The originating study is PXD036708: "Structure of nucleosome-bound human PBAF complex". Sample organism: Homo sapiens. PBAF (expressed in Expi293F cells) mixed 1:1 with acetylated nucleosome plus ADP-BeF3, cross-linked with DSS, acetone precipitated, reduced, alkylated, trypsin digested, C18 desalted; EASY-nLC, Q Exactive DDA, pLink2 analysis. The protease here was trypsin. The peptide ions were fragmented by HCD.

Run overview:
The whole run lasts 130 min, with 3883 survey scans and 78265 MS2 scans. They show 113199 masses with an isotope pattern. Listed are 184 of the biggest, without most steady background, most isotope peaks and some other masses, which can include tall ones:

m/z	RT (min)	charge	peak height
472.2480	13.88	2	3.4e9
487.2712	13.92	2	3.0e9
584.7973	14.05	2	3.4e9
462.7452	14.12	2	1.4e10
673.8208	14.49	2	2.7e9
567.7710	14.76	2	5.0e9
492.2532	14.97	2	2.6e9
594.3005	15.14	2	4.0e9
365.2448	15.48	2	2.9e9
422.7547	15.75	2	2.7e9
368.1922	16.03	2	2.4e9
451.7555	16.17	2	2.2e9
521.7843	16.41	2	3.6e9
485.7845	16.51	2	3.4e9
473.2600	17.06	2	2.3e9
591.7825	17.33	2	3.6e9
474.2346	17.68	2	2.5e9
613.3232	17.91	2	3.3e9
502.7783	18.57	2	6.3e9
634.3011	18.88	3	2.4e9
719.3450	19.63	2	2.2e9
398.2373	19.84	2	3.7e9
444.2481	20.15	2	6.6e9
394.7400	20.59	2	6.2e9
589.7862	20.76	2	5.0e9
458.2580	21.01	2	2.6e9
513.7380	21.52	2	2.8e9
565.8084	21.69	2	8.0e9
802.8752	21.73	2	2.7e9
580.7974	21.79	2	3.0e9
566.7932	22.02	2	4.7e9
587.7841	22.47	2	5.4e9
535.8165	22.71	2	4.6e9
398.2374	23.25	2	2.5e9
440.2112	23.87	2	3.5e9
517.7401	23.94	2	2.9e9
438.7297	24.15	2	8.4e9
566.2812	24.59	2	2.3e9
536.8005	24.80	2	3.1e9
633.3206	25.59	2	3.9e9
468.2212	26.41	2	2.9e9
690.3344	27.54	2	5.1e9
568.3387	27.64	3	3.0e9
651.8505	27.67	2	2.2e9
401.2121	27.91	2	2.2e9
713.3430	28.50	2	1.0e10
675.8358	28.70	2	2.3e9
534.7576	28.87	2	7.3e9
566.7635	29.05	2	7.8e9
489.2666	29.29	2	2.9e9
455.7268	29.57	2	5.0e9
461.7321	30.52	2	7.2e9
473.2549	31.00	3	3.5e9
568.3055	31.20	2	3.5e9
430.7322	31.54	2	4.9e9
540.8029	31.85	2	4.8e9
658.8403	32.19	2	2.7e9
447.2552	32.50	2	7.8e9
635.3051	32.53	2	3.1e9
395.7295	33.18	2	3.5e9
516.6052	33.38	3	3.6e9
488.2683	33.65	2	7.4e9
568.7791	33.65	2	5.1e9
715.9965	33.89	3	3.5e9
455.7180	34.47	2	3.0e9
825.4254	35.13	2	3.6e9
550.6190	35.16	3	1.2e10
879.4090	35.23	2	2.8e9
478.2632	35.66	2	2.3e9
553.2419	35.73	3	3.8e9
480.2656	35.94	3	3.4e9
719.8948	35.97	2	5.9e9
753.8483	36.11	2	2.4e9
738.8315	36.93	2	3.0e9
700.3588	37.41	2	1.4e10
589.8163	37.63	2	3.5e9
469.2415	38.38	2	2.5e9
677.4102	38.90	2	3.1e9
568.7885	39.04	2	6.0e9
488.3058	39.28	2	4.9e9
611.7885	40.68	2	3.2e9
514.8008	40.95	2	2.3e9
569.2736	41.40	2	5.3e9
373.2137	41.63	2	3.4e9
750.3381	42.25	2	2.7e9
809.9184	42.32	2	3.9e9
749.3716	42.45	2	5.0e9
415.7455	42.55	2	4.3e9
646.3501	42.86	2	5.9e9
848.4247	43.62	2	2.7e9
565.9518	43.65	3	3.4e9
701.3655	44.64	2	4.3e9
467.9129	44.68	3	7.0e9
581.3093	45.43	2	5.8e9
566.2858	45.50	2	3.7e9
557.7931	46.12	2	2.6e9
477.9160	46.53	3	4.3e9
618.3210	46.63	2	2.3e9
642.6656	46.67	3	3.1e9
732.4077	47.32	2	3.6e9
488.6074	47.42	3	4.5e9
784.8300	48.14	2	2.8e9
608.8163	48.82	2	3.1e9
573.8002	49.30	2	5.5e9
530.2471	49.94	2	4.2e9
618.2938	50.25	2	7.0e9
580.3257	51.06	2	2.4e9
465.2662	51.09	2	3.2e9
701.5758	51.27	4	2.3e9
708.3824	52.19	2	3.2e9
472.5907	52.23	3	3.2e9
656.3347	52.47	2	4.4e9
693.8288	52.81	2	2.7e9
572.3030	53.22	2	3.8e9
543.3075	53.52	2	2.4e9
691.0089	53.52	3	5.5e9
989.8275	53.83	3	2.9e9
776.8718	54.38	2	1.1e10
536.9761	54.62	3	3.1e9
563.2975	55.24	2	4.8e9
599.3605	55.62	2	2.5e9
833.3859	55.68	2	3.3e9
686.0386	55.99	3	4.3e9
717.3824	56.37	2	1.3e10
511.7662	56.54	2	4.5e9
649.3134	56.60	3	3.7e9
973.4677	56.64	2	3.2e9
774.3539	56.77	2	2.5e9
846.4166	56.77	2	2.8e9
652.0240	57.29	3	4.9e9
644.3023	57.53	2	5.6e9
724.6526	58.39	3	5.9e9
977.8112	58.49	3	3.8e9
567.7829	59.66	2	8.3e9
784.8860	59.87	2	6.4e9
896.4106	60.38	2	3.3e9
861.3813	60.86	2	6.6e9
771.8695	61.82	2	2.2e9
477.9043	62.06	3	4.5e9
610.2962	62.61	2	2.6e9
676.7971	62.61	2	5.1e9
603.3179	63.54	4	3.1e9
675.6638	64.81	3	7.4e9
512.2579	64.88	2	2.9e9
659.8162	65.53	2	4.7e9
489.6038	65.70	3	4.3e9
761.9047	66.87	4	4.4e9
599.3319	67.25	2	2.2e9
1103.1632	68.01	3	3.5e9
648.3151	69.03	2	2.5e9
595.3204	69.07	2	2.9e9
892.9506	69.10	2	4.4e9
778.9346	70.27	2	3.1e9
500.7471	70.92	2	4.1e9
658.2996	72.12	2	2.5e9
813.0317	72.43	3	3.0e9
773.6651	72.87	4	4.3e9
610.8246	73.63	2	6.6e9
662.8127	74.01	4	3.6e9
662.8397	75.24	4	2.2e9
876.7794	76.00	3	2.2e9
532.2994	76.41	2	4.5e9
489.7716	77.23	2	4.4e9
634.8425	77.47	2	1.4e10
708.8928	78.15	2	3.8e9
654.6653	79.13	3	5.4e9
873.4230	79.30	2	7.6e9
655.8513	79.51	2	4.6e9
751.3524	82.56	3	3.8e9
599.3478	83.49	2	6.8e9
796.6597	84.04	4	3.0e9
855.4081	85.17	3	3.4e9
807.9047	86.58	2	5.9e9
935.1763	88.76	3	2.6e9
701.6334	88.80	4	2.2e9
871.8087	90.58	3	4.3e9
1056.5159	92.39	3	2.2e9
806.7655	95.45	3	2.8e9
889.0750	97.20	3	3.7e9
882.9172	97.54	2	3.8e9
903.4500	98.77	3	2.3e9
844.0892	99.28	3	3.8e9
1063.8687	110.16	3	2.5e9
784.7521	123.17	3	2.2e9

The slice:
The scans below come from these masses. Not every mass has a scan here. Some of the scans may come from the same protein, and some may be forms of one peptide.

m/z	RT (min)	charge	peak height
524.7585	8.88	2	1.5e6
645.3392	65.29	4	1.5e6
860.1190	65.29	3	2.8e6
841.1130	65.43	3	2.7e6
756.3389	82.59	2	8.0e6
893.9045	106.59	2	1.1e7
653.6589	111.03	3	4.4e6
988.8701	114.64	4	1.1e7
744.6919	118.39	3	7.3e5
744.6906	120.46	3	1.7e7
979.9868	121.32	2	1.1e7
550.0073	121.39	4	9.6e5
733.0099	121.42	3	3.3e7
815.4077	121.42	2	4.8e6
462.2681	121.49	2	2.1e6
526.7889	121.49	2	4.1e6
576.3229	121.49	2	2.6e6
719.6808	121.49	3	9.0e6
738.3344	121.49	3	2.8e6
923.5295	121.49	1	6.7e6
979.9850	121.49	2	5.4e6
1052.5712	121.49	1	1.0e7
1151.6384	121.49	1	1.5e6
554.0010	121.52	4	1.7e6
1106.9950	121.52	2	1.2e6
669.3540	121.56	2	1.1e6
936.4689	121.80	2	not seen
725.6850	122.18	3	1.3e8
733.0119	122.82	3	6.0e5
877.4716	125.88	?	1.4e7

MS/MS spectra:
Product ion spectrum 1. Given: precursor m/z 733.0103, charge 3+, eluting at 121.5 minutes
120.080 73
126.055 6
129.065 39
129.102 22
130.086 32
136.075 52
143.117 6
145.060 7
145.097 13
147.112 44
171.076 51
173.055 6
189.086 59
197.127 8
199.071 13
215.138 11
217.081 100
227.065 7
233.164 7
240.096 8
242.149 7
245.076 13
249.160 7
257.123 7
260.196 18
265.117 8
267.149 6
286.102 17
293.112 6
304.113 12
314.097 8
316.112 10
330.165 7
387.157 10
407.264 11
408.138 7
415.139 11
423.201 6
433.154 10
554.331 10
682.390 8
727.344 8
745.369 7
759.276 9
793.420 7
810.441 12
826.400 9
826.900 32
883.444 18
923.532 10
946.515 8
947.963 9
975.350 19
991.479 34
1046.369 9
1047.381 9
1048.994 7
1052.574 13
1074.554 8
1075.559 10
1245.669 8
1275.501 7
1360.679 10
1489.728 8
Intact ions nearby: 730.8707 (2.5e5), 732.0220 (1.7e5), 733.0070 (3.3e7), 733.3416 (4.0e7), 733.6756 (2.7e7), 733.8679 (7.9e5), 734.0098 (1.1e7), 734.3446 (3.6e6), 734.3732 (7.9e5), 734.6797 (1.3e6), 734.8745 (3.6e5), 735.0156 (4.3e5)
Proposed peptides:
- TDSEIYEDAVELQQFFIK with a sodium ion in place of a proton (+21.982 Da); the site is not settled (prob. 90%)
Source protein: Protein polybromo-1 (PBRM1, Q86U86)
Assigned peaks:
120.080 → imm F
129.102 → y1-H2O
130.086 → y1-NH3
136.075 → imm Y
147.112 → y1
189.086 → a2
199.071 → b2-H2O
217.081 → b2
227.065 → ED-H2O internal
242.149 → LQ internal
245.076 → ED internal
257.123 → QQ internal
260.196 → y2
265.117 → E[Cation:Na]L internal
286.102 → b3-H2O
293.112 → YE internal
304.113 → b3
316.112 → EDA internal
330.165 → SEI internal
407.264 → y3
408.138 → YED internal
423.201 → QFF internal
433.154 → b4
554.331 → y4
682.390 → y5
727.344 → prec-NH3^3+
793.420 → y6-NH3
810.441 → y6
826.400 → y13^2+
923.532 → y7
1074.554 → y8
1075.559 → y8 isotope

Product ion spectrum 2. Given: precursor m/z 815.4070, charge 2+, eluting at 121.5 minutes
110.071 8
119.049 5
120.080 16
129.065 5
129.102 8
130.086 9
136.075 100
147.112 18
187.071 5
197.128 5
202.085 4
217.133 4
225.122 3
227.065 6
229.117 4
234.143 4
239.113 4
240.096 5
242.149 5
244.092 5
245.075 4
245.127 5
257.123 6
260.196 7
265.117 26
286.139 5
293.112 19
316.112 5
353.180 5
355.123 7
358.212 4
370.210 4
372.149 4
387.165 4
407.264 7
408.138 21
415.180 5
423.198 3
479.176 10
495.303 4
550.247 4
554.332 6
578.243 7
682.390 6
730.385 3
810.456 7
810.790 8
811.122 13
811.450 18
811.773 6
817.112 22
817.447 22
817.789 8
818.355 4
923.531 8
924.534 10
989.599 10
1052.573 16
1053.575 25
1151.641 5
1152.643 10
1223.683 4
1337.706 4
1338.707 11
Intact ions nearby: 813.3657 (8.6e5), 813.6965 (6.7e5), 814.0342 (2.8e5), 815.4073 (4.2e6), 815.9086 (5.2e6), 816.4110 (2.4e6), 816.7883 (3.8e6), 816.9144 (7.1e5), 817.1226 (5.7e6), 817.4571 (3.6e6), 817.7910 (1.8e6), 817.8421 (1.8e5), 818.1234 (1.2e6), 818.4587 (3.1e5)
Compared with scan 1, this peptide measures about 567.21 Da lighter. The two peak together, so the shorter may have broken off the longer in the ion source. Shared peaks include scan 1's y1, y2, y3, y4, y5 and y7.
Proposed peptides:
- YEDAVELQQFFIK (prob. 99%)
Source protein: Protein polybromo-1 (PBRM1, Q86U86)
Assigned peaks:
120.080 → imm F
129.102 → y1-H2O
130.086 → y1-NH3
136.075 → imm Y
147.112 → y1
187.071 → DA internal
227.065 → ED-H2O internal
229.117 → VE internal
242.149 → LQ internal
245.075 → ED internal
257.123 → QQ internal
260.196 → y2
265.117 → a2
286.139 → DAV internal
293.112 → b2
316.112 → EDA internal
370.210 → LQQ internal
407.264 → y3
408.138 → b3
415.180 → EDAV internal
423.198 → QFF internal
479.176 → b4
550.247 → a5
554.332 → y4
578.243 → b5
682.390 → y5
923.531 → y7
1052.573 → y8
1151.641 → y9
1337.706 → y11

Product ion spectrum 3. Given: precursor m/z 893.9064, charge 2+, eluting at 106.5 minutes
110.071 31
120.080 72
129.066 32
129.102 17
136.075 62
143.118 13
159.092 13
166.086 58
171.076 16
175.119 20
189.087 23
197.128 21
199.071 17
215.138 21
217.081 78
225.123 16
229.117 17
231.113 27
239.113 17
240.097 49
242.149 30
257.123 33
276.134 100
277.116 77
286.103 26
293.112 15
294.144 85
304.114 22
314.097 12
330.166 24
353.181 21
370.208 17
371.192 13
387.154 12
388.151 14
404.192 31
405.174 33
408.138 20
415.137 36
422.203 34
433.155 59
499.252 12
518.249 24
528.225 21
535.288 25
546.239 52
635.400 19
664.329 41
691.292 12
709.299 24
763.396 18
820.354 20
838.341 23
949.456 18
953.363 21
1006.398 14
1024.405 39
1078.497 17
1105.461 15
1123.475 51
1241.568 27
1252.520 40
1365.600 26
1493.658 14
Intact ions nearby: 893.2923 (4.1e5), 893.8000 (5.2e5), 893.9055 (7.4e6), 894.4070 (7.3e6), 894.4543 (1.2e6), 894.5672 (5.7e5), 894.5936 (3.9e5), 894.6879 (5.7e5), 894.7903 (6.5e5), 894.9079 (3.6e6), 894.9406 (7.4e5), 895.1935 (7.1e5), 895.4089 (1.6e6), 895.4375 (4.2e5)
Relative to scan 1, the neutral mass is about 410.21 Da lighter. The peaks in common include that scan's b2, b3 and b4. Shifted by that mass: scan 1's y8 to 664.329 (y5 here).
Proposed peptides:
- TDSEIYEDAVELQQF (prob. 90%)
Source protein: Protein polybromo-1 (PBRM1, Q86U86)
Assigned peaks:
120.080 → imm F
136.075 → imm Y
166.086 → y1
189.087 → a2
199.071 → b2-H2O
217.081 → b2
229.117 → VE internal
242.149 → LQ internal
257.123 → QQ internal
276.134 → y2-H2O
277.116 → y2-NH3
286.103 → b3-H2O
293.112 → YE internal
294.144 → y2
304.114 → b3
330.166 → SEI internal
353.181 → ELQ-H2O internal
370.208 → LQQ internal
371.192 → ELQ internal
404.192 → y3-H2O
405.174 → y3-NH3
408.138 → YED internal
422.203 → y3
433.155 → b4
499.252 → ELQQ internal
528.225 → b5-H2O
535.288 → y4
546.239 → b5
664.329 → y5
691.292 → b6-H2O
709.299 → b6
763.396 → y6
838.341 → b7
949.456 → y8
953.363 → b8
1006.398 → b9-H2O
1024.405 → b9
1078.497 → y9
1105.461 → b10-H2O
1123.475 → b10
1241.568 → y10
1252.520 → b11
1365.600 → b12
1493.658 → b13

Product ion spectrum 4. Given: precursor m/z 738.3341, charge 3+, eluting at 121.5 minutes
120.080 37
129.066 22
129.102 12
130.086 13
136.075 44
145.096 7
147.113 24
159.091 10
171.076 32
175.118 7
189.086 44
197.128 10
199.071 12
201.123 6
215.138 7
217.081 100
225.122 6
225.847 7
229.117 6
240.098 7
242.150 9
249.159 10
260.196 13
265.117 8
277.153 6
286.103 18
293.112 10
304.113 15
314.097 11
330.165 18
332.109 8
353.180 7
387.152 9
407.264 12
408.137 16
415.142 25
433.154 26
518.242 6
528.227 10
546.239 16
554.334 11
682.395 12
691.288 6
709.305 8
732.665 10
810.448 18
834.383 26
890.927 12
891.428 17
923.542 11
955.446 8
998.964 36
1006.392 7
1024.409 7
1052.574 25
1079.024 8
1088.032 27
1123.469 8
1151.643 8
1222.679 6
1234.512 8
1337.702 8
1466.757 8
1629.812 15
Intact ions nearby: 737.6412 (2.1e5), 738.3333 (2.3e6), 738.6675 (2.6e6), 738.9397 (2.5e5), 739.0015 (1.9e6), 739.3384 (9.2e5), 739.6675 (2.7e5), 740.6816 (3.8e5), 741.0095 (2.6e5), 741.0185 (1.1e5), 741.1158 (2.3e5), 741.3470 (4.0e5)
Compared with scan 1, the neutral mass is about 15.97 Da heavier. The peaks in common include scan 1's b3, b4, y1, y2, y3, y4, y5 and y6. Moved by the same mass, divided by the ion's charge: scan 1's y13^2+ to 834.383.
Proposed peptides:
- TDSEIYEDAVELQQFFIK, carrying a calcium ion in place of two protons (+37.947 Da) at an undetermined site (prob. 90%)
Source protein: Protein polybromo-1 (PBRM1, Q86U86)
Assigned peaks:
120.080 → imm F
129.102 → y1-H2O
130.086 → y1-NH3
136.075 → imm Y
147.113 → y1
189.086 → a2
199.071 → b2-H2O
201.123 → VE-CO internal
217.081 → b2
229.117 → VE internal
242.150 → LQ internal
249.159 → IY-CO internal
260.196 → y2
277.153 → IY internal
286.103 → b3-H2O
304.113 → b3
314.097 → DSE-H2O internal
330.165 → SEI internal
332.109 → DSE internal
407.264 → y3
415.142 → b4-H2O
433.154 → b4
518.242 → a5
528.227 → b5-H2O
546.239 → b5
554.334 → y4
682.395 → y5
691.288 → b6-H2O
709.305 → b6
732.665 → prec-NH3^3+
810.448 → y6
834.383 → y13^2+
890.927 → y14^2+
891.428 → y14^2+ isotope
955.446 → y15^2+
998.964 → y16^2+
1052.574 → y8
1151.643 → y9
1222.679 → y10
1337.702 → y11

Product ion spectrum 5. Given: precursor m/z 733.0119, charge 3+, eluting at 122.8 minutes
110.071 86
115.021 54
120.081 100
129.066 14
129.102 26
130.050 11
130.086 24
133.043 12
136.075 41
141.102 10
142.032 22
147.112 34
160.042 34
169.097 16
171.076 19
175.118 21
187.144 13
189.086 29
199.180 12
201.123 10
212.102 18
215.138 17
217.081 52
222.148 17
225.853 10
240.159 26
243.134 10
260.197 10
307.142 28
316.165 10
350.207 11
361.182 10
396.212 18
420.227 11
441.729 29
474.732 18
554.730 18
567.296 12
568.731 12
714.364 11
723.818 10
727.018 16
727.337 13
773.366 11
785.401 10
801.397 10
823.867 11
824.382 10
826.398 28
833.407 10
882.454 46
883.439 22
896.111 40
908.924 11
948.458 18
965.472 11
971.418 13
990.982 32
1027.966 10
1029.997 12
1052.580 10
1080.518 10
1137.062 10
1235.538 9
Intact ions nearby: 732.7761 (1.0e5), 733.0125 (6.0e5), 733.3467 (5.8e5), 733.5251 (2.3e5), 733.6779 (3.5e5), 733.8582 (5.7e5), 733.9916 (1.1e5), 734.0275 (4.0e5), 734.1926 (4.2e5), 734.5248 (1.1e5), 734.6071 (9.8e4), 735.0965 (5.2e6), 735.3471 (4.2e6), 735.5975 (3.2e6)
Proposed peptides: none found

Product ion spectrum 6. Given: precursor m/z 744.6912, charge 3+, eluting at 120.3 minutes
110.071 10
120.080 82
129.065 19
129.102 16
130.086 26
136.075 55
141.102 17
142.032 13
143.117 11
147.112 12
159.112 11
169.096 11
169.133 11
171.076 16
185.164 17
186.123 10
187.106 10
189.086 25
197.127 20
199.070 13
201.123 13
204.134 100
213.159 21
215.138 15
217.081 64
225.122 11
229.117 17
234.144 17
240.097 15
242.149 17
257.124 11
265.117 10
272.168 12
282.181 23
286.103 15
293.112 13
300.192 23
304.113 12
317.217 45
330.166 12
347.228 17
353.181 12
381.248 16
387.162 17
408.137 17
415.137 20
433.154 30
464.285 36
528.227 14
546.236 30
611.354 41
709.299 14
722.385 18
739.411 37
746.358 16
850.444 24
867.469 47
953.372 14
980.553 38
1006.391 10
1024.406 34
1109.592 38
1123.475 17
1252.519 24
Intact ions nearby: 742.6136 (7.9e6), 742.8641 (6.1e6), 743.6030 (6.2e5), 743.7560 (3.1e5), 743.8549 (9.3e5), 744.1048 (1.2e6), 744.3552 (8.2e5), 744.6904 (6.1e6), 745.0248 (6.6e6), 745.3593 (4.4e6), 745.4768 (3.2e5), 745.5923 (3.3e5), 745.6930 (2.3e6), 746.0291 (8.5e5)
Proposed peptides: unidentified

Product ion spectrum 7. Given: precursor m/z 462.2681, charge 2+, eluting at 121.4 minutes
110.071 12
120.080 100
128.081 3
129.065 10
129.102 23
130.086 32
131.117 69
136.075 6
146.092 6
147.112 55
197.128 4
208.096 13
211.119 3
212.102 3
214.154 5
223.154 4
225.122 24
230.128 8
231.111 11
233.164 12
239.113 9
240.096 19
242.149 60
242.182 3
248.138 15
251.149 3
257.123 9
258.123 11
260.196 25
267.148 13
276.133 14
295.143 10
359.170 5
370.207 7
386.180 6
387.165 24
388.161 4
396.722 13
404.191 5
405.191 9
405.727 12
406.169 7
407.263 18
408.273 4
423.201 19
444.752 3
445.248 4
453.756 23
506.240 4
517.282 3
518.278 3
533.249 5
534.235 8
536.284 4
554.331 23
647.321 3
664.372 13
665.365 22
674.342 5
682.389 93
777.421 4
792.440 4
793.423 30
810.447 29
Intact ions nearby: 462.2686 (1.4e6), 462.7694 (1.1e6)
Relative to scan 2, this peptide measures about 706.28 Da lighter. Shared peaks include scan 2's y1, y2, y3, y4 and y5.
Proposed peptides:
- LQQFFIK (prob. 99%)
Source protein: Protein polybromo-1 (PBRM1, Q86U86)
Assigned peaks:
120.080 → imm F
129.102 → y1-H2O
130.086 → y1-NH3
147.112 → y1
214.154 → a2
225.122 → b2-NH3
242.149 → b2
248.138 → QF-CO internal
257.123 → QQ internal
260.196 → y2
267.148 → FF-CO internal
276.133 → QF internal
295.143 → FF internal
370.207 → b3
404.191 → QQF internal
405.727 → y6^2+
407.263 → y3
423.201 → QFF internal
453.756 → prec-NH3^2+
536.284 → QFFI internal
554.331 → y4
647.321 → b5-NH3
665.365 → y5-NH3
682.389 → y5
777.421 → b6
793.423 → y6-NH3
810.447 → y6

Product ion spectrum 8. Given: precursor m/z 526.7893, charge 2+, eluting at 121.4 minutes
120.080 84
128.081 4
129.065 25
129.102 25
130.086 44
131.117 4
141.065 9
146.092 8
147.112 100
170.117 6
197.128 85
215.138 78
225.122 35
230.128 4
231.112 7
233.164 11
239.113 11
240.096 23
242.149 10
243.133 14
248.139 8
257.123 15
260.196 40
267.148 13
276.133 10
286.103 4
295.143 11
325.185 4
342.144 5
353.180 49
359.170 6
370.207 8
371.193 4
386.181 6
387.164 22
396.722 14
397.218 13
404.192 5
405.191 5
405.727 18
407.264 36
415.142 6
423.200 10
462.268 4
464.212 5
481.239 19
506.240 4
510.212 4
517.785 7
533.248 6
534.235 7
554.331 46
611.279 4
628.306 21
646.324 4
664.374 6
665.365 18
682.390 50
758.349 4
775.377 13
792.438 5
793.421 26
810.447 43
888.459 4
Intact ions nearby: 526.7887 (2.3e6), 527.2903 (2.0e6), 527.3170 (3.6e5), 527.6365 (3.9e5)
Compared with scan 7, the neutral mass is about 129.04 Da heavier. The two peak together, so the shorter may have broken off the longer in the ion source. Shared peaks include scan 7's y1, y2, y3, y4, y5, y6 and y6^2+. Shifted by that mass: that scan's b2 to 371.193 (b3 here).
Proposed peptides:
- ELQQFFIK (prob. 99%)
Source protein: Protein polybromo-1 (PBRM1, Q86U86)
Assigned peaks:
120.080 → imm F
129.102 → y1-H2O
130.086 → y1-NH3
147.112 → y1
215.138 → a2
225.122 → b2-H2O
242.149 → LQ internal
243.133 → b2
248.139 → QF-CO internal
257.123 → QQ internal
260.196 → y2
267.148 → FF-CO internal
276.133 → QF internal
295.143 → FF internal
353.180 → b3-H2O
370.207 → LQQ internal
371.193 → b3
397.218 → y6-NH3^2+
404.192 → QQF internal
405.727 → y6^2+
407.264 → y3
423.200 → QFF internal
462.268 → y7^2+
481.239 → b4-H2O
517.785 → prec-H2O^2+
554.331 → y4
628.306 → b5-H2O
665.365 → y5-NH3
682.390 → y5
775.377 → b6-H2O
793.421 → y6-NH3
810.447 → y6
888.459 → b7-H2O

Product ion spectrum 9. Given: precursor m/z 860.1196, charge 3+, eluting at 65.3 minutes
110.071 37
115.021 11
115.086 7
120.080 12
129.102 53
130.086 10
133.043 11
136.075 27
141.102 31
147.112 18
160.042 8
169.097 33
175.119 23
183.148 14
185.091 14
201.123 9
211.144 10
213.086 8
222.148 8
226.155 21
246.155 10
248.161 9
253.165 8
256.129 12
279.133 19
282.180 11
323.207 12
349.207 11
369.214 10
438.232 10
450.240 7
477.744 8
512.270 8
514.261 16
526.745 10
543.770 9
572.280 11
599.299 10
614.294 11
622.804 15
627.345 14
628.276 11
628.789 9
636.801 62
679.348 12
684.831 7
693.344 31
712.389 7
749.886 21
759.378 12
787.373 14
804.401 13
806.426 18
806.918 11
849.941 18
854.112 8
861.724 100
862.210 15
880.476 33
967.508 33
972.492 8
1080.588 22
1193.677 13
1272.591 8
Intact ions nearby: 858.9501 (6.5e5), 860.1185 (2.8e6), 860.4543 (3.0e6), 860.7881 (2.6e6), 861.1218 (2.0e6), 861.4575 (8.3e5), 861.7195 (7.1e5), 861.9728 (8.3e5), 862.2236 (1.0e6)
Proposed peptides:
- IRDELC[Carbamidomethyl]K[Carbamidomethyl]NGEILLSPALSYTTK (prob. 90%)
Source protein: Protein polybromo-1 (PBRM1, Q86U86)
Assigned peaks:
129.102 → y1-H2O
130.086 → y1-NH3
133.043 → imm C(cam)
136.075 → imm Y
141.102 → PA-CO internal
147.112 → y1
169.097 → PA internal
185.091 → SP internal
201.123 → LS internal
248.161 → y2
253.165 → b2-NH3
256.129 → SPA internal
282.180 → PAL internal
349.207 → y3
369.214 → LSPA internal
477.744 → b7-H2O^2+
512.270 → y4
514.261 → b4
543.770 → b8^2+
572.280 → b9^2+
599.299 → y5
627.345 → b5
636.801 → b10^2+
684.831 → b11-NH3^2+
693.344 → b11^2+
712.389 → y6
749.886 → b12^2+
759.378 → a6
787.373 → b6
806.426 → b13^2+
849.941 → b14^2+
854.112 → prec-H2O^3+
880.476 → y8
967.508 → y9
972.492 → b7
1080.588 → y10
1193.677 → y11
1272.591 → b10

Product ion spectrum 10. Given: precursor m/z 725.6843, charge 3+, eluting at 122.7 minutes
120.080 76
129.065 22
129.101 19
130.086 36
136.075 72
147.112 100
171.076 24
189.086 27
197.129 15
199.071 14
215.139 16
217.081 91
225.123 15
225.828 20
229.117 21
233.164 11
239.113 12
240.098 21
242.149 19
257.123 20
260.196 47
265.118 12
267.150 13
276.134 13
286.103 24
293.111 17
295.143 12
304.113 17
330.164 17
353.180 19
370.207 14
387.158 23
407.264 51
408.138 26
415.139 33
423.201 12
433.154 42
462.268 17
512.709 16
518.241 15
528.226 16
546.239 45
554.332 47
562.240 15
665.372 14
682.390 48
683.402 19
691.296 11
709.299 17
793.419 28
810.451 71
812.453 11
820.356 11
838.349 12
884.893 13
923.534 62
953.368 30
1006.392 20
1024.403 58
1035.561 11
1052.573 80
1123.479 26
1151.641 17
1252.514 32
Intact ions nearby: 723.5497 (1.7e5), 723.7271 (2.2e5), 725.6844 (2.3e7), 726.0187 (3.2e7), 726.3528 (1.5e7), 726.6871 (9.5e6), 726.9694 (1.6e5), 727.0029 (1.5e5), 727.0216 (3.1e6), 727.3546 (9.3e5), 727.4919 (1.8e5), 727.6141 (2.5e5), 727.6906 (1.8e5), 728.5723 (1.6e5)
Compared with scan 1, the neutral mass is about 21.98 Da lighter. Recurring here: that scan's b4, y1, y2, y3, y4, y5, y6 and y7. Shifted by that mass: that scan's y8 to 1052.573.
Proposed peptides:
- TDSEIYEDAVELQQFFIK (prob. 99%)
Source protein: Protein polybromo-1 (PBRM1, Q86U86)
Assigned peaks:
120.080 → imm F
129.101 → y1-H2O
130.086 → y1-NH3
136.075 → imm Y
147.112 → y1
189.086 → a2
199.071 → b2-H2O
217.081 → b2
229.117 → VE internal
242.149 → LQ internal
257.123 → QQ internal
260.196 → y2
265.118 → YE-CO internal
267.150 → FF-CO internal
276.134 → QF internal
286.103 → b3-H2O
293.111 → YE internal
295.143 → FF internal
304.113 → b3
330.164 → SEI internal
370.207 → LQQ internal
407.264 → y3
408.138 → YED internal
423.201 → QFF internal
433.154 → b4
462.268 → y7^2+
518.241 → a5
528.226 → b5-H2O
546.239 → b5
554.332 → y4
682.390 → y5
691.296 → b6-H2O
709.299 → b6
793.419 → y6-NH3
810.451 → y6
838.349 → b7
923.534 → y7
953.368 → b8
1006.392 → b9-H2O
1024.403 → b9
1052.573 → y8
1123.479 → b10
1151.641 → y9
1252.514 → b11

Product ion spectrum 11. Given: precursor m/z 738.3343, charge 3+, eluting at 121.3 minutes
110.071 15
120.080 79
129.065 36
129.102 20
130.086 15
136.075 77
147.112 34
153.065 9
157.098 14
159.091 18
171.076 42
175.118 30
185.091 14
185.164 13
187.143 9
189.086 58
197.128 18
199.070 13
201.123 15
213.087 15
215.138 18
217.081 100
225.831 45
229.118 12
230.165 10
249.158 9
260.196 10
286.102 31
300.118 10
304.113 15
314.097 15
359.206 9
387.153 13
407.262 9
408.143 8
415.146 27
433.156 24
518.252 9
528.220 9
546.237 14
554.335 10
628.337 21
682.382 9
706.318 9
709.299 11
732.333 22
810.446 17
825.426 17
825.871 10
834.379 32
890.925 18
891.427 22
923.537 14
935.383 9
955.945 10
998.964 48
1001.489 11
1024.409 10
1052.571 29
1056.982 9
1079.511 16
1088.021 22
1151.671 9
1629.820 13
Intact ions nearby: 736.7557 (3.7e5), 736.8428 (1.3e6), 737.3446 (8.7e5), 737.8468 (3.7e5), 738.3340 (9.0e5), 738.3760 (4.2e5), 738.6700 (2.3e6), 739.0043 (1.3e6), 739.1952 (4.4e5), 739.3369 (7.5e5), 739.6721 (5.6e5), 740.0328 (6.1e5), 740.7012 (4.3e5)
Same precursor as scan 4 and at about the same time. Shared peaks include scan 4's y3, y4, y5, y6, y8, y13^2+, y14^2+ and y16^2+.
Proposed peptides:
- TDSEIYEDAVELQQFFIK + a calcium ion in place of two protons (+37.947 Da) (site open) (prob. 90%)
Source protein: Protein polybromo-1 (PBRM1, Q86U86)
Assigned peaks:
120.080 → imm F
129.102 → y1-H2O
130.086 → y1-NH3
136.075 → imm Y
147.112 → y1
189.086 → a2
199.070 → b2-H2O
201.123 → VE-CO internal
217.081 → b2
229.118 → VE internal
260.196 → y2
286.102 → b3-H2O
304.113 → b3
407.262 → y3
415.146 → b4-H2O
433.156 → b4
528.220 → b5-H2O
546.237 → b5
554.335 → y4
682.382 → y5
709.299 → b6
732.333 → prec-H2O^3+
810.446 → y6
825.871 → y13-NH3^2+
834.379 → y13^2+
890.925 → y14^2+
891.427 → y14^2+ isotope
923.537 → y7
998.964 → y16^2+
1052.571 → y8

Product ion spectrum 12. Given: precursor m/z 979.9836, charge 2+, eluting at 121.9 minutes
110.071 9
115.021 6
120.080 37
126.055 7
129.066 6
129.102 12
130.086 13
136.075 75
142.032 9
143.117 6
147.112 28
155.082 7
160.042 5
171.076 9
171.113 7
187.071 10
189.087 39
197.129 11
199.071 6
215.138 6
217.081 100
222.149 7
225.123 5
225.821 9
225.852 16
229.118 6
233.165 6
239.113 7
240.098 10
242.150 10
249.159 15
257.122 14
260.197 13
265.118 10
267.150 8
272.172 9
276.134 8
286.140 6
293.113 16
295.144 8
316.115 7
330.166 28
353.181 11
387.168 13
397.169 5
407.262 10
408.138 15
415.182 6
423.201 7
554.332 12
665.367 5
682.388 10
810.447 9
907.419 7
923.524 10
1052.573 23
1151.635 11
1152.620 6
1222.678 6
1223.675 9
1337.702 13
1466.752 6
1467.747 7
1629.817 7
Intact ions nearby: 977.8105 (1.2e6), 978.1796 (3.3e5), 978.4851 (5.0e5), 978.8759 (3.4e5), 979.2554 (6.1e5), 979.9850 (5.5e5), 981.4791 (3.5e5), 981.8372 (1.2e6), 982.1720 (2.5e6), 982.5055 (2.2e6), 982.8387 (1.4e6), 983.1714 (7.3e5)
Relative to scan 10, the neutral mass is about 216.08 Da lighter. Recurring here: scan 10's y2, y3, y4, y5, y6, y7, y8 and y9. Moved by the same mass: that scan's b4 to 217.081 (b2 here), b5 to 330.166 (b3 here).
Proposed peptides:
- SEIYEDAVELQQFFIK (prob. 99%)
Source protein: Protein polybromo-1 (PBRM1, Q86U86)
Assigned peaks:
120.080 → imm F
129.102 → y1-H2O
130.086 → y1-NH3
136.075 → imm Y
143.117 → AV-CO internal
147.112 → y1
171.113 → AV internal
187.071 → DA internal
189.087 → a2
199.071 → b2-H2O
217.081 → b2
229.118 → VE internal
242.150 → LQ internal
257.122 → QQ internal
260.197 → y2
265.118 → YE-CO internal
267.150 → FF-CO internal
276.134 → QF internal
286.140 → DAV internal
293.113 → YE internal
295.144 → FF internal
316.115 → EDA internal
330.166 → b3
407.262 → y3
408.138 → YED internal
415.182 → EDAV internal
423.201 → QFF internal
554.332 → y4
665.367 → y5-NH3
682.388 → y5
810.447 → y6
923.524 → y7
1052.573 → y8
1151.635 → y9
1222.678 → y10
1337.702 → y11
1466.752 → y12
1467.747 → y12 isotope
1629.817 → y13

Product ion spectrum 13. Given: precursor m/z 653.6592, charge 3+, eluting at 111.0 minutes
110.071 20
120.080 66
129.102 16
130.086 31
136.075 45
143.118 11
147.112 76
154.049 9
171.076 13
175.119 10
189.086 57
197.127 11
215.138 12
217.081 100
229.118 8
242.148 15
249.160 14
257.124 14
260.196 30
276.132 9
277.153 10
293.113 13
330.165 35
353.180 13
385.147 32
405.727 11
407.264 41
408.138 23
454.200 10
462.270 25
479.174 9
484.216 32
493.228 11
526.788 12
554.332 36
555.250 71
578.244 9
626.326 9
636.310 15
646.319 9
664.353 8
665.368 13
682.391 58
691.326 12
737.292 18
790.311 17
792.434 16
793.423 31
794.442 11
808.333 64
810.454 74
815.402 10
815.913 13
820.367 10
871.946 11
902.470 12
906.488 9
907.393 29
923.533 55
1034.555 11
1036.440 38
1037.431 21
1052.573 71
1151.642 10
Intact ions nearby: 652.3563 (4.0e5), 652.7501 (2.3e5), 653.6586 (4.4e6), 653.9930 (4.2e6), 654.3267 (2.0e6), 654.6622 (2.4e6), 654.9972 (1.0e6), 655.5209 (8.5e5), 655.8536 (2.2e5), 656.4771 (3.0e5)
The same neutral mass as scan 12, at another charge, but 11 min earlier. Recurring here: scan 12's y2, y3, y4, y5, y6, y7, y8 and y9.
Proposed peptides:
- SEIYEDAVELQQFFIK (prob. 99%)
Source protein: Protein polybromo-1 (PBRM1, Q86U86)
Assigned peaks:
120.080 → imm F
129.102 → y1-H2O
130.086 → y1-NH3
136.075 → imm Y
147.112 → y1
189.086 → a2
217.081 → b2
229.118 → VE internal
242.148 → LQ internal
249.160 → IY-CO internal
257.124 → QQ internal
260.196 → y2
276.132 → QF internal
277.153 → IY internal
293.113 → YE internal
330.165 → b3
405.727 → y6^2+
407.264 → y3
408.138 → YED internal
462.270 → y7^2+
479.174 → YEDA internal
493.228 → b4
526.788 → y8^2+
554.332 → y4
665.368 → y5-NH3
682.391 → y5
737.292 → b6
793.423 → y6-NH3
808.333 → b7
810.454 → y6
815.402 → y13^2+
871.946 → y14^2+
907.393 → b8
923.533 → y7
1034.555 → y8-H2O
1036.440 → b9
1052.573 → y8
1151.642 → y9

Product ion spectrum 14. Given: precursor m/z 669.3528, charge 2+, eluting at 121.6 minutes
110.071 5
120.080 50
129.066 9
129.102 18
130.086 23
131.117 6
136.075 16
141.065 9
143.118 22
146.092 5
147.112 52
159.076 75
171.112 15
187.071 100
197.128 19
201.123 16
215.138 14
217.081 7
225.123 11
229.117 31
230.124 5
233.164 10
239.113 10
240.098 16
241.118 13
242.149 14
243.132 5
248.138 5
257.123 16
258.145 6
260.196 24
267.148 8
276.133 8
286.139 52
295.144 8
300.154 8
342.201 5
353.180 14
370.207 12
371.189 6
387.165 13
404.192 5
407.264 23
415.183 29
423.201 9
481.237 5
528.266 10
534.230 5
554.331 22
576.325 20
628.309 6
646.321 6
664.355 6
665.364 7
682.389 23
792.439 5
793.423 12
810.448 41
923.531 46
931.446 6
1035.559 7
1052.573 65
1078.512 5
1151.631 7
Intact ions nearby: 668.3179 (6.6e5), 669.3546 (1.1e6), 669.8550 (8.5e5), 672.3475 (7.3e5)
Compared with scan 8, this peptide measures about 285.13 Da heavier. The peaks in common include scan 8's y1, y2, y3, y4, y5 and y6. Shifted by that mass: scan 8's b2 to 528.266 (b5 here).
Proposed peptides:
- DAVELQQFFIK (prob. 99%)
Source protein: Protein polybromo-1 (PBRM1, Q86U86)
Assigned peaks:
120.080 → imm F
129.102 → y1-H2O
130.086 → y1-NH3
143.118 → AV-CO internal
147.112 → y1
159.076 → a2
171.112 → AV internal
187.071 → b2
201.123 → VE-CO internal
215.138 → EL-CO internal
225.123 → EL-H2O internal
229.117 → VE internal
242.149 → LQ internal
243.132 → EL internal
248.138 → QF-CO internal
257.123 → QQ internal
258.145 → a3
260.196 → y2
267.148 → FF-CO internal
276.133 → QF internal
286.139 → b3
295.144 → FF internal
300.154 → AVE internal
342.201 → VEL internal
353.180 → ELQ-H2O internal
370.207 → LQQ internal
371.189 → ELQ internal
404.192 → QQF internal
407.264 → y3
415.183 → b4
423.201 → QFF internal
528.266 → b5
554.331 → y4
576.325 → y9^2+
665.364 → y5-NH3
682.389 → y5
793.423 → y6-NH3
810.448 → y6
923.531 → y7
931.446 → b8
1052.573 → y8
1078.512 → b9
1151.631 → y9

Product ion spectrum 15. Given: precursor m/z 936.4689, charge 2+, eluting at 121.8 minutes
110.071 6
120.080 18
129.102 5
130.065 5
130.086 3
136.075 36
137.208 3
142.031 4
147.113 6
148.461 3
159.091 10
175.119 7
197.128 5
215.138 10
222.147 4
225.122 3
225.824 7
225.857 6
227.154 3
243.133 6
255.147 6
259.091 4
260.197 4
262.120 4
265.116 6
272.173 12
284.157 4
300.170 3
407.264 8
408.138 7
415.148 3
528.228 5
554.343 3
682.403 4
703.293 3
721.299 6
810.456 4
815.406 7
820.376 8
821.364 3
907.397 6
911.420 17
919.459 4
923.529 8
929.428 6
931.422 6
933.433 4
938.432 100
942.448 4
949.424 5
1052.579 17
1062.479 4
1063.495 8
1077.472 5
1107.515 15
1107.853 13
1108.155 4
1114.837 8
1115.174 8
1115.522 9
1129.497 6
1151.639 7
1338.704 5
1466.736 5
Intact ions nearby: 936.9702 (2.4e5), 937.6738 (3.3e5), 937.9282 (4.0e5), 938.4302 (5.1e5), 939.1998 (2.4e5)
Compared with scan 12, this peptide measures about 87.03 Da lighter. The peaks in common include scan 12's y3, y4, y5, y6, y7, y8, y9 and y12. Shifted by that mass: scan 12's b3 to 243.133 (b2 here).
Proposed peptides:
- EIYEDAVELQQFFIK (prob. 99%)
Source protein: Protein polybromo-1 (PBRM1, Q86U86)
Assigned peaks:
120.080 → imm F
129.102 → y1-H2O
130.086 → y1-NH3
136.075 → imm Y
147.113 → y1
215.138 → a2
225.122 → b2-H2O
243.133 → b2
260.197 → y2
407.264 → y3
408.138 → YED internal
554.343 → y4
682.403 → y5
703.293 → b6-H2O
721.299 → b6
810.456 → y6
815.406 → y13^2+
820.376 → b7
923.529 → y7
931.422 → b8-H2O
949.424 → b8
1052.579 → y8
1062.479 → b9
1151.639 → y9
1466.736 → y12

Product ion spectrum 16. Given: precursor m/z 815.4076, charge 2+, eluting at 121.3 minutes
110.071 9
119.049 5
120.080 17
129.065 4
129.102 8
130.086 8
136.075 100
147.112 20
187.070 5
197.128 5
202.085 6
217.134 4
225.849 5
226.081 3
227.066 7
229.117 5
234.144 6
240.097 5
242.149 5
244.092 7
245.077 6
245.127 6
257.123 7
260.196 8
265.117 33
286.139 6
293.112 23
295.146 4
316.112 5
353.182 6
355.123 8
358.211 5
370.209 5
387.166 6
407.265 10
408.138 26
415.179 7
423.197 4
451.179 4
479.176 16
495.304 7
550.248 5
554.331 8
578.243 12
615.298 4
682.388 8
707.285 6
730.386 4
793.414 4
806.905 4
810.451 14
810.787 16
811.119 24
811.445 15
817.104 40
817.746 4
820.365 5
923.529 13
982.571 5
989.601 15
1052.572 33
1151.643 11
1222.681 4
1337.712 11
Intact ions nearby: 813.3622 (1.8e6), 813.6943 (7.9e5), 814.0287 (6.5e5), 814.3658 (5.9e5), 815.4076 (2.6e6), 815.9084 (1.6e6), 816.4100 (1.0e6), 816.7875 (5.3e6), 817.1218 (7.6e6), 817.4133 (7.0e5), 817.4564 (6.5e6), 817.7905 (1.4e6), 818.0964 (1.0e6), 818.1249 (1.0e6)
Same precursor as scan 2 and at about the same time. The peaks in common include that scan's y2, y3, y4, y5, y7, y8, y9 and y11.
Proposed peptides:
- YEDAVELQQFFIK (prob. 99%)
Source protein: Protein polybromo-1 (PBRM1, Q86U86)
Assigned peaks:
120.080 → imm F
129.102 → y1-H2O
130.086 → y1-NH3
136.075 → imm Y
147.112 → y1
187.070 → DA internal
227.066 → ED-H2O internal
229.117 → VE internal
242.149 → LQ internal
245.077 → ED internal
257.123 → QQ internal
260.196 → y2
265.117 → a2
286.139 → DAV internal
293.112 → b2
316.112 → EDA internal
370.209 → LQQ internal
407.265 → y3
408.138 → b3
415.179 → EDAV internal
451.179 → a4
479.176 → b4
550.248 → a5
554.331 → y4
578.243 → b5
682.388 → y5
707.285 → b6
793.414 → y6-NH3
806.905 → prec-NH3^2+
810.451 → y6
820.365 → b7
923.529 → y7
1052.572 → y8
1151.643 → y9
1222.681 → y10
1337.712 → y11

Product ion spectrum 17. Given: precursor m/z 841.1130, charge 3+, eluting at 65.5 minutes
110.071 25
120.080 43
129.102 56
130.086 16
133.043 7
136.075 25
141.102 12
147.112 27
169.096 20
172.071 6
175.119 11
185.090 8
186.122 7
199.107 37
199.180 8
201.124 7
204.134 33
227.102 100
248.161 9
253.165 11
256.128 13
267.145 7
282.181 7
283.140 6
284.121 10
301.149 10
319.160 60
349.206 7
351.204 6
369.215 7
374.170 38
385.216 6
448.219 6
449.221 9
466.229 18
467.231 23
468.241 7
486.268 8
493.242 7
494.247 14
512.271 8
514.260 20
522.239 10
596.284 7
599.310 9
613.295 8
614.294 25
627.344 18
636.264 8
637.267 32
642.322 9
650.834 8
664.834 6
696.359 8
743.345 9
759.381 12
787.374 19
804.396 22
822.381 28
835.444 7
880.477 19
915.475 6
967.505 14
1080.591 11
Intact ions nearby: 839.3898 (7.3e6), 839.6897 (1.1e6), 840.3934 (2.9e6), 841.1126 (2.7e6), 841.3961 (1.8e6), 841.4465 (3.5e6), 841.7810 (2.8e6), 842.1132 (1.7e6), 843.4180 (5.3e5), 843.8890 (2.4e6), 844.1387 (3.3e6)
Relative to scan 9, this peptide measures about 57.02 Da lighter. Recurring here: that scan's y1, y2, y3, y4, y5, y8, y9 and y10. Moved by the same mass, divided by the ion's charge: that scan's b7 to 915.475, b11^2+ to 664.834.
Proposed peptides:
- IRDELC[Carbamidomethyl]KNGEILLSPALSYTTK (prob. 99%)
Source protein: Protein polybromo-1 (PBRM1, Q86U86)
Assigned peaks:
129.102 → y1-H2O
130.086 → y1-NH3
133.043 → imm C(cam)
136.075 → imm Y
147.112 → y1
248.161 → y2
253.165 → b2-NH3
256.128 → SPA internal
282.181 → PAL internal
349.206 → y3
369.215 → LSPA internal
385.216 → b3
486.268 → a4
512.271 → y4
514.260 → b4
599.310 → y5
627.344 → b5
664.834 → b11^2+
759.381 → a6
787.374 → b6
835.444 → prec-NH3^3+
880.477 → y8
915.475 → b7
967.505 → y9
1080.591 → y10

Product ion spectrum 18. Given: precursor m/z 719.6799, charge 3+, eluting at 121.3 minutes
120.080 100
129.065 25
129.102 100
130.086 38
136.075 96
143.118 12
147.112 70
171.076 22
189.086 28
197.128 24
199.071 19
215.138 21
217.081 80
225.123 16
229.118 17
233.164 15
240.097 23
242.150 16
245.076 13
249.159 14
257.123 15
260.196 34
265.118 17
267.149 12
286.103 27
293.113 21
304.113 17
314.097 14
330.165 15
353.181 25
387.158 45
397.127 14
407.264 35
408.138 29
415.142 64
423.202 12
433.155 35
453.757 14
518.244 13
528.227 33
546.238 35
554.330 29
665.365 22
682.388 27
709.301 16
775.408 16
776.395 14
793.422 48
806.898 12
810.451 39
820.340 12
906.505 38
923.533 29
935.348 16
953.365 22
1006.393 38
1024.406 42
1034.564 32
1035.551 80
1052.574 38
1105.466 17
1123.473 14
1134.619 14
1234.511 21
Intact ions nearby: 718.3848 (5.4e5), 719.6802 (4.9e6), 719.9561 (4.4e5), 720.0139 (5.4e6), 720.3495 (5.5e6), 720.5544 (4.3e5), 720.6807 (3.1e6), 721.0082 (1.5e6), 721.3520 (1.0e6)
Proposed peptides:
- TDSEIYED[Dehydrated]AVELQQFFIK (prob. 45%)
- TDSEIYE[Dehydrated]DAVELQQFFIK (prob. 25%)
- TDSEIYEDAVE[Dehydrated]LQQFFIK (prob. 10%)
- something else (prob. 20%)
Source protein: Protein polybromo-1 (PBRM1, Q86U86), if the peptide is right
Assigned peaks (top candidate):
120.080 → imm F
129.102 → y1-H2O
130.086 → y1-NH3
136.075 → imm Y
147.112 → y1
189.086 → a2
199.071 → b2-H2O
217.081 → b2
229.118 → VE internal
242.150 → LQ internal
257.123 → QQ internal
260.196 → y2
265.118 → YE-CO internal
286.103 → b3-H2O
293.113 → YE internal
304.113 → b3
330.165 → SEI internal
407.264 → y3
415.142 → b4-H2O
423.202 → QFF internal
433.155 → b4
453.757 → y7-NH3^2+
518.244 → a5
528.227 → b5-H2O
546.238 → b5
554.330 → y4
665.365 → y5-NH3
682.388 → y5
709.301 → b6
793.422 → y6-NH3
810.451 → y6
820.340 → b7-H2O
906.505 → y7-NH3
923.533 → y7
1006.393 → b9
1034.564 → y8-H2O
1035.551 → y8-NH3
1052.574 → y8
1105.466 → b10
1134.619 → y9-NH3
1234.511 → b11

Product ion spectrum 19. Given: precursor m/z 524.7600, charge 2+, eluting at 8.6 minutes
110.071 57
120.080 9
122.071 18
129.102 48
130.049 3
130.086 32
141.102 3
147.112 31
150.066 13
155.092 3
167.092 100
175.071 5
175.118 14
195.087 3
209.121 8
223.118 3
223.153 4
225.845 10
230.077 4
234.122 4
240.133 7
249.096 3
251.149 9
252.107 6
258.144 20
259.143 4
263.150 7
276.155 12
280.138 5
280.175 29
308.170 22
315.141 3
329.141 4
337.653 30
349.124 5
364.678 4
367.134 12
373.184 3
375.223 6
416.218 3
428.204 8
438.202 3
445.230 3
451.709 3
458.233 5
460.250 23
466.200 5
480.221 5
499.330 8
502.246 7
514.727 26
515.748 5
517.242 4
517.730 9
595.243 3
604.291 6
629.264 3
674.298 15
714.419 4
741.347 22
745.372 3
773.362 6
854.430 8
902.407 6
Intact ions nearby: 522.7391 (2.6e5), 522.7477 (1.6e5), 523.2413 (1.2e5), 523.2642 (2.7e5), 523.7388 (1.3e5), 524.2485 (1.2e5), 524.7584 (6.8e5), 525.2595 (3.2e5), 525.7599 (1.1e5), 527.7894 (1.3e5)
Proposed peptides:
- H[Carbamidomethyl]LHNDVEK (prob. 60%)
- [Carbamidomethyl]-HLHNDVEK (prob. 30%)
Source protein: Protein polybromo-1 (PBRM1, Q86U86)
Assigned peaks (top candidate):
110.071 → imm H
129.102 → y1-H2O
130.086 → y1-NH3
147.112 → y1
167.092 → a1
223.153 → LH-CO internal
230.077 → ND internal
251.149 → LH internal
252.107 → HN internal
258.144 → y2-H2O
276.155 → y2
280.138 → b4^2+
280.175 → a2
308.170 → b2
329.141 → b5-NH3^2+
337.653 → b5^2+
367.134 → HND internal
375.223 → y3
445.230 → b3
451.709 → b7^2+
466.200 → HNDV internal
480.221 → LHND internal
515.748 → prec-H2O^2+
604.291 → y5
674.298 → b5
741.347 → y6
745.372 → a6
773.362 → b6
854.430 → y7
902.407 → b7

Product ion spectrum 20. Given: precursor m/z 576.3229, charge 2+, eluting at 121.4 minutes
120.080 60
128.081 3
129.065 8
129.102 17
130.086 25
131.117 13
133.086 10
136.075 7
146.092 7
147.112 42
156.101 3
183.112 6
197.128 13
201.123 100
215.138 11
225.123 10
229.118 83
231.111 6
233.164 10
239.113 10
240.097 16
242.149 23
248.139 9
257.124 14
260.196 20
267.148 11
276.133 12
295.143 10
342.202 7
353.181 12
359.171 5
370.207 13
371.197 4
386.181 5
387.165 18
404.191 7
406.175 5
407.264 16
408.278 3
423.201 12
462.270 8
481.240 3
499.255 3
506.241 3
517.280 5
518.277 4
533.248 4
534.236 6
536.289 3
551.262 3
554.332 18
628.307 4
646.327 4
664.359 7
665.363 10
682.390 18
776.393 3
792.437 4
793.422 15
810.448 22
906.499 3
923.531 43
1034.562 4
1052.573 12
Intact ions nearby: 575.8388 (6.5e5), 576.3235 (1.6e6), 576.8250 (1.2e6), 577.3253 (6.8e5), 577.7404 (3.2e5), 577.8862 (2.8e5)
Compared with scan 8, this peptide measures about 99.07 Da heavier. The two peak together, so the shorter may have broken off the longer in the ion source. The peaks in common include scan 8's y1, y2, y3, y4, y5, y6 and y7^2+. Shifted by that mass: that scan's b2 to 342.202 (b3 here).
Proposed peptides:
- VELQQFFIK (prob. 99%)
Source protein: Protein polybromo-1 (PBRM1, Q86U86)
Assigned peaks:
120.080 → imm F
129.102 → y1-H2O
130.086 → y1-NH3
147.112 → y1
201.123 → a2
229.118 → b2
242.149 → LQ internal
248.139 → QF-CO internal
257.124 → QQ internal
260.196 → y2
267.148 → FF-CO internal
276.133 → QF internal
295.143 → FF internal
342.202 → b3
370.207 → LQQ internal
404.191 → QQF internal
407.264 → y3
423.201 → QFF internal
462.270 → y7^2+
518.277 → y8-NH3^2+
536.289 → QFFI internal
551.262 → QQFF internal
554.332 → y4
665.363 → y5-NH3
682.390 → y5
793.422 → y6-NH3
810.448 → y6
906.499 → y7-NH3
923.531 → y7
1034.562 → y8-H2O
1052.573 → y8

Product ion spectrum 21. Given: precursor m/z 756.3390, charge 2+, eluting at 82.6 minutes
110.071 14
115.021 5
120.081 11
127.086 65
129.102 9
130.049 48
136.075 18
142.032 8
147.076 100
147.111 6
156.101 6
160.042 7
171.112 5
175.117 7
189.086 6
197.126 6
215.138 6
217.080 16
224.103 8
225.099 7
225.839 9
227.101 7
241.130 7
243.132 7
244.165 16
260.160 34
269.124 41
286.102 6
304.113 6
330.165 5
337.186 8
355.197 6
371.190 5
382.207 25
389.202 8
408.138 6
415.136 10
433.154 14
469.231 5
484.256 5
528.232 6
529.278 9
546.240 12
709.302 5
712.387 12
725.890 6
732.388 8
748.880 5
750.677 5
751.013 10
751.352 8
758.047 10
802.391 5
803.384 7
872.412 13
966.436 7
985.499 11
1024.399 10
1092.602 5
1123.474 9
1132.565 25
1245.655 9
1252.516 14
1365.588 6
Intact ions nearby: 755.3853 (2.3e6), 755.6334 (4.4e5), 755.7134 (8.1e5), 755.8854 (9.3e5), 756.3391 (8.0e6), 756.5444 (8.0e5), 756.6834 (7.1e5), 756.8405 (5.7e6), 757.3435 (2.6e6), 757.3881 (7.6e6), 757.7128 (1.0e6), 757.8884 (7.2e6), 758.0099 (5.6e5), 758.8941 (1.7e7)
Relative to scan 3, this peptide measures about 275.13 Da lighter. Shared peaks include that scan's b3, b4, b5, b6, b9, b10, b11 and b12. Moved by the same mass: that scan's y4 to 260.160 (y2 here), y5 to 389.202 (y3 here), y10 to 966.436 (y8 here).
Proposed peptides:
- TDSEIYEDAVELQ (prob. 99%)
Source protein: Protein polybromo-1 (PBRM1, Q86U86)
Assigned peaks:
130.049 → y1-NH3
136.075 → imm Y
147.076 → y1
171.112 → AV internal
189.086 → a2
217.080 → b2
243.132 → y2-NH3
260.160 → y2
286.102 → b3-H2O
304.113 → b3
330.165 → SEI internal
371.190 → y3-H2O
389.202 → y3
408.138 → YED internal
433.154 → b4
528.232 → b5-H2O
546.240 → b5
709.302 → b6
803.384 → y7
966.436 → y8
1024.399 → b9
1123.474 → b10
1252.516 → b11
1365.588 → b12

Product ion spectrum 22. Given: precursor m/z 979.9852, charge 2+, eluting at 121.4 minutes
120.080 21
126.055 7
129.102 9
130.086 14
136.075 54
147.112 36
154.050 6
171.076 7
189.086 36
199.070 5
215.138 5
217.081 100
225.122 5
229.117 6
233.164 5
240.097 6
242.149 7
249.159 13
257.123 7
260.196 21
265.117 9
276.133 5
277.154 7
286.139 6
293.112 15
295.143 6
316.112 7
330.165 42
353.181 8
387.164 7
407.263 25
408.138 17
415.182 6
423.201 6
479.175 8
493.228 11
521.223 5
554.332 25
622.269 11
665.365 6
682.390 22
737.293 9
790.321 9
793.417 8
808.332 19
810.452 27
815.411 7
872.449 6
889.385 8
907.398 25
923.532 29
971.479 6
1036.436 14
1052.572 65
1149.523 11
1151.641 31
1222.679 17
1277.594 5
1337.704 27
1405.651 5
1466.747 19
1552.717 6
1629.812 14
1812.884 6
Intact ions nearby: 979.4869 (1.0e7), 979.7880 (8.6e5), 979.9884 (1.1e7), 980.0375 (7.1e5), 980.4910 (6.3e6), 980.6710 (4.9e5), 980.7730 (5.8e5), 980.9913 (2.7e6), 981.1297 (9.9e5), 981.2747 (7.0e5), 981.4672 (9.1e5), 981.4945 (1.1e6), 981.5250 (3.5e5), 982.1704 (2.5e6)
The same neutral mass as scan 13, at another charge, but 10 min later. The peaks in common include scan 13's y3, y4, y5, y6, y7, y8, y9 and y13^2+.
Proposed peptides:
- SEIYEDAVELQQFFIK (prob. 99%)
Source protein: Protein polybromo-1 (PBRM1, Q86U86)
Assigned peaks:
120.080 → imm F
129.102 → y1-H2O
130.086 → y1-NH3
136.075 → imm Y
147.112 → y1
189.086 → a2
199.070 → b2-H2O
217.081 → b2
229.117 → VE internal
242.149 → LQ internal
249.159 → IY-CO internal
257.123 → QQ internal
260.196 → y2
265.117 → YE-CO internal
276.133 → QF internal
277.154 → IY internal
286.139 → DAV internal
293.112 → YE internal
295.143 → FF internal
316.112 → EDA internal
330.165 → b3
407.263 → y3
408.138 → YED internal
415.182 → EDAV internal
423.201 → QFF internal
479.175 → YEDA internal
493.228 → b4
521.223 → IYED internal
554.332 → y4
622.269 → b5
665.365 → y5-NH3
682.390 → y5
737.293 → b6
790.321 → b7-H2O
793.417 → y6-NH3
808.332 → b7
810.452 → y6
815.411 → y13^2+
889.385 → b8-H2O
907.398 → b8
923.532 → y7
971.479 → prec-NH3^2+
1036.436 → b9
1052.572 → y8
1149.523 → b10
1151.641 → y9
1222.679 → y10
1277.594 → b11
1337.704 → y11
1405.651 → b12
1466.747 → y12
1552.717 → b13
1629.812 → y13

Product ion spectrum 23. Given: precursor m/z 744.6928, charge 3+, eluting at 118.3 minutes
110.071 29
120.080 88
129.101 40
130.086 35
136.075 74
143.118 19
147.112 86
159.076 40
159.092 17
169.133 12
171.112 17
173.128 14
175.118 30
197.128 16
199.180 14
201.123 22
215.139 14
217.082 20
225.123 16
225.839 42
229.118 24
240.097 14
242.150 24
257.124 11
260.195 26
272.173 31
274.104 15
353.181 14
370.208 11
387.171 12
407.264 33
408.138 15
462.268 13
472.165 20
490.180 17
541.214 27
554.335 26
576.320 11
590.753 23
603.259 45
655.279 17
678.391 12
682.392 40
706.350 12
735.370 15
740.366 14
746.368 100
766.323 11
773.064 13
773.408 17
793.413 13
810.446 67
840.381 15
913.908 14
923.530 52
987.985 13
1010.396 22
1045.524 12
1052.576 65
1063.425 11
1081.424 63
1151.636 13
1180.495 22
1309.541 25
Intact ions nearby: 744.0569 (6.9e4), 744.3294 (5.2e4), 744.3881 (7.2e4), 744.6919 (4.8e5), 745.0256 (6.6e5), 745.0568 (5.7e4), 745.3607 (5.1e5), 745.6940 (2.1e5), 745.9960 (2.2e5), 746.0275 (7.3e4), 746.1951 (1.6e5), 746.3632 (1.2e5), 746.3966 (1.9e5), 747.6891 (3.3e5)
Proposed peptides:
- [Carbamidomethyl]-TDSEIYEDAVELQQFFIK (prob. 35%)
- TDSE[Carbamidomethyl]IYEDAVELQQFFIK (prob. 20%)
- TD[Carbamidomethyl]SEIYEDAVELQQFFIK (prob. 15%)
- something else (prob. 30%)
Source protein: Protein polybromo-1 (PBRM1, Q86U86), if the peptide is right
Assigned peaks (top candidate):
120.080 → imm F
129.101 → y1-H2O
130.086 → y1-NH3
136.075 → imm Y
143.118 → AV-CO internal
147.112 → y1
159.076 → b1
171.112 → AV internal
201.123 → VE-CO internal
217.082 → SE internal
229.118 → VE internal
242.150 → LQ internal
257.124 → QQ internal
260.195 → y2
274.104 → b2
370.208 → LQQ internal
407.264 → y3
408.138 → YED internal
462.268 → y7^2+
472.165 → b4-H2O
490.180 → b4
554.335 → y4
576.320 → y9^2+
603.259 → b5
682.392 → y5
766.323 → b6
793.413 → y6-NH3
810.446 → y6
923.530 → y7
1010.396 → b8
1052.576 → y8
1063.425 → b9-H2O
1081.424 → b9
1151.636 → y9
1180.495 → b10
1309.541 → b11

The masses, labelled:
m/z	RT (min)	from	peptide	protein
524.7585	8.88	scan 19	H[Carbamidomethyl]LHNDVEK (site uncertain)	PBRM1
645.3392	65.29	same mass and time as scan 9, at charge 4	IRDELC[Carbamidomethyl]K[Carbamidomethyl]NGEILLSPALSYTTK	PBRM1
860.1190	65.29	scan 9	IRDELC[Carbamidomethyl]K[Carbamidomethyl]NGEILLSPALSYTTK	PBRM1
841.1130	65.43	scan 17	IRDELC[Carbamidomethyl]KNGEILLSPALSYTTK	PBRM1
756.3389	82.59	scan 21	TDSEIYEDAVELQ	PBRM1
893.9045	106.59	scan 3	TDSEIYEDAVELQQF	PBRM1
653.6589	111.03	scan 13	SEIYEDAVELQQFFIK	PBRM1
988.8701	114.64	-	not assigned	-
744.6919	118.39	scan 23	[Carbamidomethyl]-TDSEIYEDAVELQQFFIK (only a guess)	PBRM1, if the peptide is right
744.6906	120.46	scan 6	not assigned	-
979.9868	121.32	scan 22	SEIYEDAVELQQFFIK	PBRM1
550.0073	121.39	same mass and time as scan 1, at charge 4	TDSEIYEDAVELQQFFIK with a sodium ion in place of a proton (+21.982 Da); the site is not settled	PBRM1
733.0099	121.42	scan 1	TDSEIYEDAVELQQFFIK with a sodium ion in place of a proton (+21.982 Da); the site is not settled	PBRM1
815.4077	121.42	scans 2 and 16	YEDAVELQQFFIK	PBRM1
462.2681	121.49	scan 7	LQQFFIK	PBRM1
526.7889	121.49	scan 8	ELQQFFIK	PBRM1
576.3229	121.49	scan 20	VELQQFFIK	PBRM1
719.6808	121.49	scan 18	TDSEIYED[Dehydrated]AVELQQFFIK (only a guess)	PBRM1, if the peptide is right
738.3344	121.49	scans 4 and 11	TDSEIYEDAVELQQFFIK + a calcium ion in place of two protons (+37.947 Da) (site open)	PBRM1
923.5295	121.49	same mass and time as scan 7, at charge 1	LQQFFIK	PBRM1
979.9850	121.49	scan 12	SEIYEDAVELQQFFIK	PBRM1
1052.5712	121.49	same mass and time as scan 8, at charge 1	ELQQFFIK	PBRM1
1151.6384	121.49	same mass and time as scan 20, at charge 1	VELQQFFIK	PBRM1
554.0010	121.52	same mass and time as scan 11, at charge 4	TDSEIYEDAVELQQFFIK with a calcium ion in place of two protons (+37.947 Da); the site is not settled	PBRM1
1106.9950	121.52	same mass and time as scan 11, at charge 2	TDSEIYEDAVELQQFFIK with a calcium ion in place of two protons (+37.947 Da); the site is not settled	PBRM1
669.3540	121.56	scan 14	DAVELQQFFIK	PBRM1
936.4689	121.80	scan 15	EIYEDAVELQQFFIK	PBRM1
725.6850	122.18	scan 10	TDSEIYEDAVELQQFFIK	PBRM1
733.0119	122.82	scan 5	not assigned	-
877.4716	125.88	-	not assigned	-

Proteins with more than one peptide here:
- Scans 1, 2, 3, 4, 7, 8, 9, 10, 11, 12, 13, 14, 15, 16, 17, 19, 20, 21 and 22: 12 peptides of Protein polybromo-1 (PBRM1, Q86U86). These scans cover residues 857-904 of its 1689 residues. Scans 18 and 23 may belong here too.